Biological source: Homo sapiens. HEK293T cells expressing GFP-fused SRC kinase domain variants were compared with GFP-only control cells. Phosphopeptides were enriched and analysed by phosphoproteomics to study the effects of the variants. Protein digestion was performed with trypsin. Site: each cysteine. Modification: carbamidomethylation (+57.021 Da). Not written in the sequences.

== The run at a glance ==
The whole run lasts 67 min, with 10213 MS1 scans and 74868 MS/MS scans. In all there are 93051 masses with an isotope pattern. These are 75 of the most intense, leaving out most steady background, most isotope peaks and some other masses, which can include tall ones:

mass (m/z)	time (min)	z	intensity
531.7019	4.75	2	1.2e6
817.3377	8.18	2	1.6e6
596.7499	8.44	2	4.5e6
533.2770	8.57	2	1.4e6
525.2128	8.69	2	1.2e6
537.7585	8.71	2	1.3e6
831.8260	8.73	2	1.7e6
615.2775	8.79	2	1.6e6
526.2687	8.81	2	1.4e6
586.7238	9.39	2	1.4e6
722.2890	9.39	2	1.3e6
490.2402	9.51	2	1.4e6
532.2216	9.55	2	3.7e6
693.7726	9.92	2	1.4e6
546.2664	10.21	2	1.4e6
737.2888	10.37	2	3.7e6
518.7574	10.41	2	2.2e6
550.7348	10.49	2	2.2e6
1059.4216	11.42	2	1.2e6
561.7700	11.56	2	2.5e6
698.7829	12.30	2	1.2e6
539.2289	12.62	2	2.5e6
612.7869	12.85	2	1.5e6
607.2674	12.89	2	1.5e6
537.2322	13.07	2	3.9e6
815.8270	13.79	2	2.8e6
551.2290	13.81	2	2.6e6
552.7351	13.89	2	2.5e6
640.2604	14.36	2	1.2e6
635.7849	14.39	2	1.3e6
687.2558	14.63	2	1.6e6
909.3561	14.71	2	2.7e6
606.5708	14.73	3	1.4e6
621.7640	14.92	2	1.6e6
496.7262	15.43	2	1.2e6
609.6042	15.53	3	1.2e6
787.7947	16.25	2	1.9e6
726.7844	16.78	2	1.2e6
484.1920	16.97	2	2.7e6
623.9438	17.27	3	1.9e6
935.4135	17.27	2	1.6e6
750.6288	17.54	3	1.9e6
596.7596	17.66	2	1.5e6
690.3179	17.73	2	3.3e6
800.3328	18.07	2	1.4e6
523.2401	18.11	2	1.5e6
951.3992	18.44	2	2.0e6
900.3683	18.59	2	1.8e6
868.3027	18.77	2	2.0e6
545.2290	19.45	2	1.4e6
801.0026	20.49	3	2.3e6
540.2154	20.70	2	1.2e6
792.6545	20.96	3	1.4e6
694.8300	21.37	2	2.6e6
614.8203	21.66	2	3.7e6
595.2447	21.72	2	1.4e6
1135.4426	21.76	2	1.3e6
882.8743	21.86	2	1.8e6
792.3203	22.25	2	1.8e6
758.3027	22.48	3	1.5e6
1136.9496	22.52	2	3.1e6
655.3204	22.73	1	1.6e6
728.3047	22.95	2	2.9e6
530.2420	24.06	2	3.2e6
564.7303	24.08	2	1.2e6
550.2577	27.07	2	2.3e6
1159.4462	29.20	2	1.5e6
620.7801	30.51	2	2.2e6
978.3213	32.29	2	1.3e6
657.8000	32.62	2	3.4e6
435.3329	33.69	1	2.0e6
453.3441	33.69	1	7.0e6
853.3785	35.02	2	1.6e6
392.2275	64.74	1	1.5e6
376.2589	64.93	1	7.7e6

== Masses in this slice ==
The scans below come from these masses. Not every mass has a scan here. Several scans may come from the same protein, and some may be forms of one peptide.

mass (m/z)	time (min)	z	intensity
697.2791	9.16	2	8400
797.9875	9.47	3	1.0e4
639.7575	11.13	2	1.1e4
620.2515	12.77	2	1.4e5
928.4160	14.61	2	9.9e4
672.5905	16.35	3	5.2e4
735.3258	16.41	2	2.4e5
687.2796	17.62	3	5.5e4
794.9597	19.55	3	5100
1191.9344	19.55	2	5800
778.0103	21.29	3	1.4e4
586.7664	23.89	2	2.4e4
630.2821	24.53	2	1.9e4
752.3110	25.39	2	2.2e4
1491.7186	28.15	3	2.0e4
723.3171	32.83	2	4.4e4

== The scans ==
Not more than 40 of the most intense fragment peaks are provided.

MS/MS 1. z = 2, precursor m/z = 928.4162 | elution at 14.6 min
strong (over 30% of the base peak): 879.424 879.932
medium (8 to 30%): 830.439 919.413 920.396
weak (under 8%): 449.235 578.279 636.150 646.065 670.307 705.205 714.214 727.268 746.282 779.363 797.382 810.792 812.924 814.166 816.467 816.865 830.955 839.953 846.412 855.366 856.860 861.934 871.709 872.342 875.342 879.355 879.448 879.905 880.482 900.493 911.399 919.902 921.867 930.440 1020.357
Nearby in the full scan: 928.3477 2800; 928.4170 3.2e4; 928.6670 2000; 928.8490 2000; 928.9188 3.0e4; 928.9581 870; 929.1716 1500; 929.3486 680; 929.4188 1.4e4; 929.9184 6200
Fragment ions:
* 449.235 = y_4
* 578.279 = y_5
* 875.342 = b_7
* 855.366 = b_15++
* 779.363 = y_14-H3PO4++
* 879.424 = parent-H3PO4++
* 919.413 = parent-H2O++
* 919.902 = parent-NH3++
* 879.932 = parent-H3PO4++ isotope
* 920.396 = parent-NH3++ isotope
Peptide call: LSS(ph)LRAS(ph)TSKSESSQK
Reliability: unlikely, 20%
Could also be: LSSLRASTS(ph)KS(ph)ESSQK, unlikely, 20%; LSS(ph)LRASTSKS(ph)ESSQK, unlikely, 10%; LS(ph)S(ph)LRASTSKSESSQK, unlikely, 5%; anything else, possible, 45%
Too few site-determining ions to place the modification firmly.
Protein: Small ribosomal subunit protein eS6 (RPS6, P62753), if the peptide is right

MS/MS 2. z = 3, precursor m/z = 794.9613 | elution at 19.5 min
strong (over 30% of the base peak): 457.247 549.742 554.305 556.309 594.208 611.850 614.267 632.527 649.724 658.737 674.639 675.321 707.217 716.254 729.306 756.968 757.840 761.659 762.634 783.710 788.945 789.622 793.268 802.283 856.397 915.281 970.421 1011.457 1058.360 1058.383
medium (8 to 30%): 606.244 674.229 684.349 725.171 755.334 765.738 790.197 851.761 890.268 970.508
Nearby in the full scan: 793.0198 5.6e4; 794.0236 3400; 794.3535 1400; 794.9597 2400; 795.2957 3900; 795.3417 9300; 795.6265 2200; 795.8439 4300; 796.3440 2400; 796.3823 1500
Fragment ions:
* 457.247 = y_4
* 554.305 = y_5
* 970.421 = y_9
* 549.742 = y_10++
* 614.267 = y_11++
* 890.268 = b_6
* 707.217 = b_10++
* 915.281 = b_14++
* 1058.360 = b_8-H3PO4
* 594.208 = b_9-H3PO4++
* 788.945 = parent-H2O+++
Peptide call: MREDY(ph)DS(ph)VEQDGDEPGPQR
Reliability: probable, 90%
Could also be: none
Protein: RNA-binding protein 8A (RBM8A, Q9Y5S9)

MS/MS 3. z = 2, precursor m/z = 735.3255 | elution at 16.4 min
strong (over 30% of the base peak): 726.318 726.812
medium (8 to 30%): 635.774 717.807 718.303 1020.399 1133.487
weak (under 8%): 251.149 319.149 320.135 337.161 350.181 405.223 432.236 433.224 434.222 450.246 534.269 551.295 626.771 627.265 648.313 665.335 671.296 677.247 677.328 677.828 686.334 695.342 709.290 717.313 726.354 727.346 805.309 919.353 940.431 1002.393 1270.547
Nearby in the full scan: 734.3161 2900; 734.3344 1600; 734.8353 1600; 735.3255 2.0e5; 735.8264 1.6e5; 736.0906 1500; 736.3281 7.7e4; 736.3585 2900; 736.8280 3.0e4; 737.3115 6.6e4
Fragment ions:
* 434.222 = y_3
* 677.247 = y_4
* 805.309 = y_5
* 919.353 = y_6
* 1020.399 = y_7
* 1133.487 = y_8
* 1270.547 = y_9
* 635.774 = y_9++
* 671.296 = y_10++
* 337.161 = b_3
* 450.246 = b_4
* 551.295 = b_5
* 665.335 = b_6
* 1002.393 = y_7-H2O
* 626.771 = y_9-H2O++
* 627.265 = y_9-NH3++
* 319.149 = b_3-H2O
* 320.135 = b_3-NH3
* 432.236 = b_4-H2O
* 433.224 = b_4-NH3
* 534.269 = b_5-NH3
* 648.313 = b_6-NH3
* 686.334 = parent-H3PO4++
* 726.318 = parent-H2O++
* 726.812 = parent-NH3++
* 251.149 = int(HL)
Peptide call: QAHLTNQY(ph)MQR
Reliability: confident, 99%
Could also be: none
Protein: Polyadenylate-binding protein 1 (PABPC1, P11940)

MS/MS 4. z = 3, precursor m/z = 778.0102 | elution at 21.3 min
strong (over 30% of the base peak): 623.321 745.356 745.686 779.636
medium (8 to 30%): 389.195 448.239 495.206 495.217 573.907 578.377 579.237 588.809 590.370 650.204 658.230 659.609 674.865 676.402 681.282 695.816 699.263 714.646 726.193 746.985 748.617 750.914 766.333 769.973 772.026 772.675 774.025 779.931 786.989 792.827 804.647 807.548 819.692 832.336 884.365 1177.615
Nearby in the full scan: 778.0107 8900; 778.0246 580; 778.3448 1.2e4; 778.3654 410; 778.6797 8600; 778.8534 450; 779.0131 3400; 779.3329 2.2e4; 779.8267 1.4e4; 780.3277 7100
Fragment ions:
* 495.206 = y_8++
* 588.809 = b_11++
* 623.321 = b_12-H3PO4++
* 884.365 = b_15-NH3++
* 745.356 = parent-H3PO4+++
* 745.686 = parent-H3PO4+++ isotope
Peptide call: GHLSRPEAQSLS(ph)PY(ph)TTSANR
Reliability: unlikely, 35%
Could also be: GHLSRPEAQSLS(ph)PYTTS(ph)ANR, unlikely, 10%; anything else, possible, 55%
Too few site-determining ions to place the modification firmly.
Protein: Metastasis-associated protein MTA2 (MTA2, O94776), if the peptide is right

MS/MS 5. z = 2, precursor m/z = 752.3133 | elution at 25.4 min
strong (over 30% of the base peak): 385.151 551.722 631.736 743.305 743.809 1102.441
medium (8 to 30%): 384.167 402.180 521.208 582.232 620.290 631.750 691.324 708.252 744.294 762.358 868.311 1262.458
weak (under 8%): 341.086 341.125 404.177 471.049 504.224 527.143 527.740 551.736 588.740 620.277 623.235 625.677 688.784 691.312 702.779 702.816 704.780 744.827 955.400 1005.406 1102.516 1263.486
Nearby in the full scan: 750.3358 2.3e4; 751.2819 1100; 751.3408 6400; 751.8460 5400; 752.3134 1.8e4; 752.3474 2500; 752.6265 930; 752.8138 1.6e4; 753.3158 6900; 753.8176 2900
Fragment ions:
* 521.208 = y_4
* 620.277 = y_5
* 691.324 = y_6
* 762.358 = y_7
* 1005.406 = y_8
* 1102.441 = y_9
* 551.722 = y_9++
* 1262.458 = y_10
* 631.736 = y_10++
* 402.180 = b_3
* 623.235 = y_10-NH3++
* 384.167 = b_3-H2O
* 385.151 = b_3-NH3
* 743.305 = parent-H2O++
* 743.809 = parent-NH3++
* 341.086 = int(PY(ph))
* 582.232 = int(PY(ph)AAV)
Peptide call: QLCPY(ph)AAVGECR
Reliability: confident, 99%
Could also be: none
Protein: E3 ubiquitin-protein ligase makorin-1 (MKRN1, Q9UHC7)

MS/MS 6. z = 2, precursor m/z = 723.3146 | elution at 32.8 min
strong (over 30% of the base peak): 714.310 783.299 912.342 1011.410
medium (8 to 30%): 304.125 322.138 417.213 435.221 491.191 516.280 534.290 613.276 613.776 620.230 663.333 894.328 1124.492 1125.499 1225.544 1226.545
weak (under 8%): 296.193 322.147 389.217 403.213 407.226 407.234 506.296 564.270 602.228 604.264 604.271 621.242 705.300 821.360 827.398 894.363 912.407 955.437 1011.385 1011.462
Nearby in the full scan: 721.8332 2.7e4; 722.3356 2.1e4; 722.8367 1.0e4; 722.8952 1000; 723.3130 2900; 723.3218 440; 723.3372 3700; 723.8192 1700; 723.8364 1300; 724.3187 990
Fragment ions:
* 491.191 = y_3
* 620.230 = y_4
* 783.299 = y_5
* 912.342 = y_6
* 1011.410 = y_7
* 1124.492 = y_8
* 1225.544 = y_9
* 613.276 = y_9++
* 322.138 = b_3
* 435.221 = b_4
* 534.290 = b_5
* 663.333 = b_6
* 955.437 = b_8
* 602.228 = y_4-H2O
* 894.328 = y_6-H2O
* 604.271 = y_9-H2O++
* 304.125 = b_3-H2O
* 417.213 = b_4-H2O
* 516.280 = b_5-H2O
* 407.226 = a_4
* 506.296 = a_5
* 714.310 = parent-H2O++
* 613.776 = y_9++ isotope
* 1125.499 = y_8 isotope
* 1226.545 = y_9 isotope
Peptide call: GYTLVEYETY(ph)K
Reliability: confident, 99%
Could also be: none
Protein: RNA-binding protein 8A (RBM8A, Q9Y5S9)

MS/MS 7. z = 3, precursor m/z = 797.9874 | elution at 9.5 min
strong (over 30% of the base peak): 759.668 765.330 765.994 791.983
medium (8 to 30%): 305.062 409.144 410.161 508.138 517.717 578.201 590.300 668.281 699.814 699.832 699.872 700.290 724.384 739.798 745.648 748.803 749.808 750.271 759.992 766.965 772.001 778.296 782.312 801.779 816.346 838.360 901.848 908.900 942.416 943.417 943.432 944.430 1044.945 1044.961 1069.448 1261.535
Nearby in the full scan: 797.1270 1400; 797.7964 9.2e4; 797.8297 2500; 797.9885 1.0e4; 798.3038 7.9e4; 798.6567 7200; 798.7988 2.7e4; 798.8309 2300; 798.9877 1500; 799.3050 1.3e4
Fragment ions:
* 590.300 = y_6
* 943.417 = y_9
* 305.062 = b_2
* 901.848 = b_17++
* 409.144 = b_4-H3PO4
* 517.717 = b_11-H3PO4++
* 765.330 = parent-H3PO4+++
* 791.983 = parent-H2O+++
Peptide call: S(ph)HSDASVGSHSSTESEHGSSSPR
Reliability: possible, 40%
Could also be: anything else, possible, 60%
Protein: Dynamin-binding protein (DNMBP, Q6XZF7), if the peptide is right

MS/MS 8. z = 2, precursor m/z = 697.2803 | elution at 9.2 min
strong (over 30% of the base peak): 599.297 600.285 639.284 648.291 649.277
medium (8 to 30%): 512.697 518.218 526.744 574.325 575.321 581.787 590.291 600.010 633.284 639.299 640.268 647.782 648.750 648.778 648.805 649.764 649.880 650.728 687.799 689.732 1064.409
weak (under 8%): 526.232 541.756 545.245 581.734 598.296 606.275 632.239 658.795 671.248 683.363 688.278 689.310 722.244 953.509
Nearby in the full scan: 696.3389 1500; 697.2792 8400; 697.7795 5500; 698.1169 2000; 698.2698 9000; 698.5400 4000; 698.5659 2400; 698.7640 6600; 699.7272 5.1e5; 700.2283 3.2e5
Fragment ions:
* 574.325 = y_6
* 541.756 = y_10++
* 648.291 = parent-H3PO4++
* 688.278 = parent-H2O++
Peptide call: GSS(ph)RQGS(ph)PGSVSK
Reliability: unlikely, 25%
Could also be: GS(ph)SRQGS(ph)PGSVSK, unlikely, 15%; GSSRQGS(ph)PGSVS(ph)K, unlikely, 5%; anything else, possible, 55%
Too few site-determining ions to place the modification firmly.
Protein: Insulin-like growth factor 2 mRNA-binding protein 3 (IGF2BP3, O00425), if the peptide is right

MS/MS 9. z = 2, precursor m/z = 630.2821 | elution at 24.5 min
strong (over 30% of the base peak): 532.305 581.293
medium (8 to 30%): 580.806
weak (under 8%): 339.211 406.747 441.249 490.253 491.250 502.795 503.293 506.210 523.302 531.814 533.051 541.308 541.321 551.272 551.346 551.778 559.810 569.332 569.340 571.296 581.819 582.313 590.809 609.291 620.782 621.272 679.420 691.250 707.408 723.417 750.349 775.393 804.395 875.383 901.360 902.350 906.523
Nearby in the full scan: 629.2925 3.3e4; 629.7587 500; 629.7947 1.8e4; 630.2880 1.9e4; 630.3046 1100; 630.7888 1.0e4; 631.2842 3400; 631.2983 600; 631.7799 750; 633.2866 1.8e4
Fragment ions:
* 569.340 = y_5
* 406.747 = y_7++
* 901.360 = b_7
* 441.249 = y_8-H3PO4++
* 506.210 = b_4-H3PO4
* 581.293 = parent-H3PO4++
* 621.272 = parent-H2O++
Peptide call: S(ph)LS(ph)RSPLPSR
Reliability: possible, 55%
Could also be: S(ph)LSRS(ph)PLPSR, possible, 40%
Too few site-determining ions to place the modification firmly.
Protein: Cyclin-dependent kinase 12 (CDK12, Q9NYV4)

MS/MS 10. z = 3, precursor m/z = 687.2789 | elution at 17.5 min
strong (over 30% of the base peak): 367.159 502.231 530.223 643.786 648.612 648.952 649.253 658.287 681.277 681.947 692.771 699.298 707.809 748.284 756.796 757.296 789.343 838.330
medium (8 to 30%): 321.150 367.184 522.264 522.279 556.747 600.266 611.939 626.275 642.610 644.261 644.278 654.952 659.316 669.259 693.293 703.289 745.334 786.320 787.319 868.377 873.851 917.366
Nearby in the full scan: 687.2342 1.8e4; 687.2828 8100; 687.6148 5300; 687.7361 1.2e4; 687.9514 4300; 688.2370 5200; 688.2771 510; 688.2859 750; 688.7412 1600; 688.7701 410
Fragment ions:
* 522.264 = y_4
* 786.320 = y_6
* 649.253 = y_10++
* 692.771 = y_11++
* 756.796 = y_12++
* 838.330 = y_13++
* 873.851 = y_14++
* 917.366 = y_15++
* 644.261 = y_16+++
* 556.747 = y_9-H3PO4++
* 600.266 = y_10-H3PO4++
* 643.786 = y_11-H3PO4++
* 707.809 = y_12-H3PO4++
* 748.284 = y_12-NH3++
* 789.343 = y_13-H3PO4++
* 868.377 = y_15-H3PO4++
* 367.159 = b_4-H2O
* 530.223 = b_5-H2O
* 658.287 = b_6-H2O
* 681.277 = parent-H2O+++
* 757.296 = y_12++ isotope
Peptide call: EPSAYQSSTRS(ph)PS(ph)PYSR
Reliability: likely, 75%
Could also be: EPSAYQSST(ph)RSPS(ph)PYSR, unlikely, 10%; anything else, unlikely, 15%
Too few site-determining ions to place the modification firmly.
Protein: Cyclin-dependent kinase 12 (CDK12, Q9NYV4)

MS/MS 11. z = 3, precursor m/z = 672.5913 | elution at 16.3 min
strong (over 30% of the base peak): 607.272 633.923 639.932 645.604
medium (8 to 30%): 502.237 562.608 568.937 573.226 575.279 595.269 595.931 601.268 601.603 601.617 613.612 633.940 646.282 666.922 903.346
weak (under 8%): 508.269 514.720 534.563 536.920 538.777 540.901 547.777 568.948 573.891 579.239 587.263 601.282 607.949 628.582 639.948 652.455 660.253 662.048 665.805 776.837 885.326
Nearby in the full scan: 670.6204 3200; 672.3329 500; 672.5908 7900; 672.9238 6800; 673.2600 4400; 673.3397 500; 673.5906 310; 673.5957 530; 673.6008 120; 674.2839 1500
Fragment ions: nothing assigned
Peptide call: no confident match

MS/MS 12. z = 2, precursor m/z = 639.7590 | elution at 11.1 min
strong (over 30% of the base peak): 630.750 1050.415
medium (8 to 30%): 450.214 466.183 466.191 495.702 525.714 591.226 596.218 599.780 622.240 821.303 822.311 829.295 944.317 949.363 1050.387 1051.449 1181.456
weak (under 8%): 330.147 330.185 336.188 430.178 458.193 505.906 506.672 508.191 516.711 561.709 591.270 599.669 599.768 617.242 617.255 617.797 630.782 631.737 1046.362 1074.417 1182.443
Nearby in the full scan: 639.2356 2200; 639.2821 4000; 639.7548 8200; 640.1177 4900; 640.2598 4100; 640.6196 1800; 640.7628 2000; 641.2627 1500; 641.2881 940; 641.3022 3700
Fragment ions:
* 450.214 = y_4
* 821.303 = y_6
* 949.363 = y_7
* 1050.415 = y_8
* 525.714 = y_8++
* 1181.456 = y_9
* 591.226 = y_9++
* 330.147 = b_3
* 829.295 = b_6
* 944.317 = b_7
* 466.183 = y_7-H2O++
* 516.711 = y_8-H2O++
* 630.750 = parent-H2O++
Peptide call: PMTQY(ph)QDTSK
Reliability: confident, 99%
Could also be: none
Protein: Survival of motor neuron-related-splicing factor 30 (SMNDC1, O75940)

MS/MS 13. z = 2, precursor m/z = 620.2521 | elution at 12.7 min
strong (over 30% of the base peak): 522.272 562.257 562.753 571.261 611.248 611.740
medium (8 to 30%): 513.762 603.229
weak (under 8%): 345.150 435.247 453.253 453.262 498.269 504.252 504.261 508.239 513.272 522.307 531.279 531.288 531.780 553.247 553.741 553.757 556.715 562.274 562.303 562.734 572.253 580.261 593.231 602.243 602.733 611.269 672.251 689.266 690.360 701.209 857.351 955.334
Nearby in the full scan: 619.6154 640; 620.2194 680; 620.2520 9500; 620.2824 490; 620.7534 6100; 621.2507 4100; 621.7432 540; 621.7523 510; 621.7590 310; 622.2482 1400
Fragment ions:
* 522.272 = y_4
* 689.266 = y_5
* 955.334 = y_7
* 504.261 = y_4-H2O
* 672.251 = y_5-NH3
* 690.360 = y_6-H3PO4
* 857.351 = y_7-H3PO4
* 453.253 = b_4-H3PO4
* 701.209 = b_5-NH3
* 571.261 = parent-H3PO4++
* 611.248 = parent-H2O++
* 611.740 = parent-NH3++
Peptide call: QRS(ph)VS(ph)PYSR
Reliability: probable, 95%
Could also be: none
Protein: Cyclin-dependent kinase 12 (CDK12, Q9NYV4)

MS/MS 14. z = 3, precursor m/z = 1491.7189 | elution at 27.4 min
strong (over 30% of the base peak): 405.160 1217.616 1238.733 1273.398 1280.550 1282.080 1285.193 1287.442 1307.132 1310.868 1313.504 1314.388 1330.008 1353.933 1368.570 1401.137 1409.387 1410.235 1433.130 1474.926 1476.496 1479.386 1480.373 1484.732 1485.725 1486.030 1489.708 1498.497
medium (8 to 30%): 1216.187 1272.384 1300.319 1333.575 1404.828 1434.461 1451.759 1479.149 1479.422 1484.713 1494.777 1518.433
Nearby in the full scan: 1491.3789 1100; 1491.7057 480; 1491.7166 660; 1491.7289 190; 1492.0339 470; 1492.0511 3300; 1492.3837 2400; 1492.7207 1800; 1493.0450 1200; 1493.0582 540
Fragment ions: nothing assigned
Peptide call: no reliable match

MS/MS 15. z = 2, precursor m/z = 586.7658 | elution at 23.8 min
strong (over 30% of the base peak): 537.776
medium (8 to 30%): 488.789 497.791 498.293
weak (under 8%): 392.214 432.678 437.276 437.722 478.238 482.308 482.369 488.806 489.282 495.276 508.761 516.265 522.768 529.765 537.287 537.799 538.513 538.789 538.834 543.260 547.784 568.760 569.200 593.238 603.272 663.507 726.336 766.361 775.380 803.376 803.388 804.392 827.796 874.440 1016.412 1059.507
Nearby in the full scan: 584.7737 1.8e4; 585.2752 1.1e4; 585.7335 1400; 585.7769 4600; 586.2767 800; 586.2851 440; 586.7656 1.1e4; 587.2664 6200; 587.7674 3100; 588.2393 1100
Fragment ions:
* 482.308 = y_4
* 543.260 = y_8++
* 874.440 = y_7-H3PO4
* 437.722 = y_7-H3PO4++
* 593.238 = b_5-H3PO4
* 803.376 = b_7-H3PO4
* 537.776 = parent-H3PO4++
Peptide call: SLS(ph)RS(ph)PLPR
Reliability: probable, 85%
Could also be: S(ph)LSRS(ph)PLPR, unlikely, 10%
Too few site-determining ions to place the modification firmly.
Protein: a variant or close relative of Cyclin-dependent kinase 12 (CDK12, Q9NYV4)

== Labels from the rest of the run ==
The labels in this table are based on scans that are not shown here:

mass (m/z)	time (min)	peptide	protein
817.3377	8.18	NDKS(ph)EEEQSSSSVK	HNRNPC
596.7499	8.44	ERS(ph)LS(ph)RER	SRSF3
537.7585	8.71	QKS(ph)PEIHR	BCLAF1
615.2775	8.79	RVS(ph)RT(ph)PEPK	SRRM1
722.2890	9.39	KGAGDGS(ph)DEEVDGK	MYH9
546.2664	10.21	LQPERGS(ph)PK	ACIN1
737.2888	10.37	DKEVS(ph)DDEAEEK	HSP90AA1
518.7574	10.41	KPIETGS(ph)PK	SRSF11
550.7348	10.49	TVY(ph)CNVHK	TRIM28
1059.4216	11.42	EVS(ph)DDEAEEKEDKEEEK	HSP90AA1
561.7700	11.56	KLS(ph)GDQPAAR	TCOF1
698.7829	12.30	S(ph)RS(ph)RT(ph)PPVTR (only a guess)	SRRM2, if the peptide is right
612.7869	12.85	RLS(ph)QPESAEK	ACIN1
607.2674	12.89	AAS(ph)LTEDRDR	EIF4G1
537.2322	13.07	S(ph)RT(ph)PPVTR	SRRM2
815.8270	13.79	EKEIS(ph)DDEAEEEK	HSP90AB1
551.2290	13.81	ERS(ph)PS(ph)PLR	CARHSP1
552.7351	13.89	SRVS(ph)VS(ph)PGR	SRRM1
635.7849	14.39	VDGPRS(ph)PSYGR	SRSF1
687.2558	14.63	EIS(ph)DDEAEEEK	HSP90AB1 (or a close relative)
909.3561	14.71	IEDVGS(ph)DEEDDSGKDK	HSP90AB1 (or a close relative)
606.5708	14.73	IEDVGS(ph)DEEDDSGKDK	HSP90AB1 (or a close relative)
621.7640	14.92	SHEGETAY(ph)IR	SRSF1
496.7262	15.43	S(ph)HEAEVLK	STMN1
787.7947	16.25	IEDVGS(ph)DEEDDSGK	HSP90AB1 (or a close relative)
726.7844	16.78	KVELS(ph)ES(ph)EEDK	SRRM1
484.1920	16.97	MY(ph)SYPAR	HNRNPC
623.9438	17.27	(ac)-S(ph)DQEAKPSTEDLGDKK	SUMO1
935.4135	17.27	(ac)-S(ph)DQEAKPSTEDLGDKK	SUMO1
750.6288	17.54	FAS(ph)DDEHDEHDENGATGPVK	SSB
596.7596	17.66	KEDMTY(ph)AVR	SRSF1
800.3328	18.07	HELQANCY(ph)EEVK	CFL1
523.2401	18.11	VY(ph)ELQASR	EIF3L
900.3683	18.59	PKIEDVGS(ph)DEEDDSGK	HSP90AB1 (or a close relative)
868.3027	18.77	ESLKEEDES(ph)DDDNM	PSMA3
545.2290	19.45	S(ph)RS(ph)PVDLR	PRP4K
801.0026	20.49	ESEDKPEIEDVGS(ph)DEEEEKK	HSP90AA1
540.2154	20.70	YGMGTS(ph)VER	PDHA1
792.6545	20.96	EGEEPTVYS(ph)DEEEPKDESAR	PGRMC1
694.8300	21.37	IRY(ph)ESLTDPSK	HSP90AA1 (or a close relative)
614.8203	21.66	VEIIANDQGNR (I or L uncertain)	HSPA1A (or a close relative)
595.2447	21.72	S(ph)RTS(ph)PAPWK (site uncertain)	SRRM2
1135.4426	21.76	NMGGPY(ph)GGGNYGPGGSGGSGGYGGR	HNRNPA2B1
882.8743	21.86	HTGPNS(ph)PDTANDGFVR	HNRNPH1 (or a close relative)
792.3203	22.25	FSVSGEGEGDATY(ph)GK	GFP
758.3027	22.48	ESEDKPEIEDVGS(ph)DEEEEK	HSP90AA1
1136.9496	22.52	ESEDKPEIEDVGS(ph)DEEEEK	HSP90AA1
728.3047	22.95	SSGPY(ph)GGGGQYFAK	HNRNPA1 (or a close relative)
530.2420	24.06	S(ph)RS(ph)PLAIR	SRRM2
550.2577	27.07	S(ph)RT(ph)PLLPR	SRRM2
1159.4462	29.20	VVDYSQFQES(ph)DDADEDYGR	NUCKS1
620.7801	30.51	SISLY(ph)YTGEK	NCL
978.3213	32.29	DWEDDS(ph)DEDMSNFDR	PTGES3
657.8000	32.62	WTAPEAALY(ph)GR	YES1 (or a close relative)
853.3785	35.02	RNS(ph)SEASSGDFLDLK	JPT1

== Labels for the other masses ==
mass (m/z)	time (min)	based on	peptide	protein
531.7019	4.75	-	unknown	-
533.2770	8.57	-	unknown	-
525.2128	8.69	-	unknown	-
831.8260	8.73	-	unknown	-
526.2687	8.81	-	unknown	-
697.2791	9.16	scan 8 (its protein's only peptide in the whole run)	GSS(ph)RQGS(ph)PGSVSK (only a guess)	IGF2BP3, if the peptide is right (rests on one peptide)
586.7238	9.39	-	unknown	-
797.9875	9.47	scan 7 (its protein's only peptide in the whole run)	S(ph)HSDASVGSHSSTESEHGSSSPR (only a guess)	DNMBP, if the peptide is right (rests on one peptide)
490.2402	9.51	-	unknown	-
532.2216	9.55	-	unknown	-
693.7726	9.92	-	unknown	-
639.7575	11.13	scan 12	PMTQY(ph)QDTSK	SMNDC1
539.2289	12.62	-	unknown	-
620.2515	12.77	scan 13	QRS(ph)VS(ph)PYSR	CDK12
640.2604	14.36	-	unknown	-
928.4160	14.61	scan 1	LSS(ph)LRAS(ph)TSKSESSQK (only a guess)	RPS6, if the peptide is right
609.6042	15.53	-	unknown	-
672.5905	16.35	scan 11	unknown	-
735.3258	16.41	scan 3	QAHLTNQY(ph)MQR	PABPC1
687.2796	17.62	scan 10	EPSAYQSSTRS(ph)PS(ph)PYSR (site uncertain)	CDK12
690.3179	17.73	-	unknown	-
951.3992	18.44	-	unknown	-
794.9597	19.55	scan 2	MREDY(ph)DS(ph)VEQDGDEPGPQR	RBM8A
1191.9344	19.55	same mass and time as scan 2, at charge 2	MREDY(ph)DS(ph)VEQDGDEPGPQR	RBM8A
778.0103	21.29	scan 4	GHLSRPEAQSLS(ph)PY(ph)TTSANR (only a guess)	MTA2, if the peptide is right
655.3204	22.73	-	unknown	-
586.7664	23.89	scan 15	SLS(ph)RS(ph)PLPR (site uncertain)	a variant or close relative of CDK12
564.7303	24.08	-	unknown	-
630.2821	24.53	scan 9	S(ph)LS(ph)RSPLPSR (site uncertain)	CDK12
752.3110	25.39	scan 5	QLCPY(ph)AAVGECR	MKRN1
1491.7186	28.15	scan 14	unknown	-
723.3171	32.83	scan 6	GYTLVEYETY(ph)K	RBM8A
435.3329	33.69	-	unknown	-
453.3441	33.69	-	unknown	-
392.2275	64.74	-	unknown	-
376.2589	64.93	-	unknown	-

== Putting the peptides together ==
- Scans 2 and 6: 2 peptides of RNA-binding protein 8A (RBM8A, Q9Y5S9). These scans cover residues 50-68 and 115-125 of its 174 residues.
- Scans 9, 10, 13 and 15: 4 peptides of Cyclin-dependent kinase 12 (CDK12, Q9NYV4) or of its close relatives.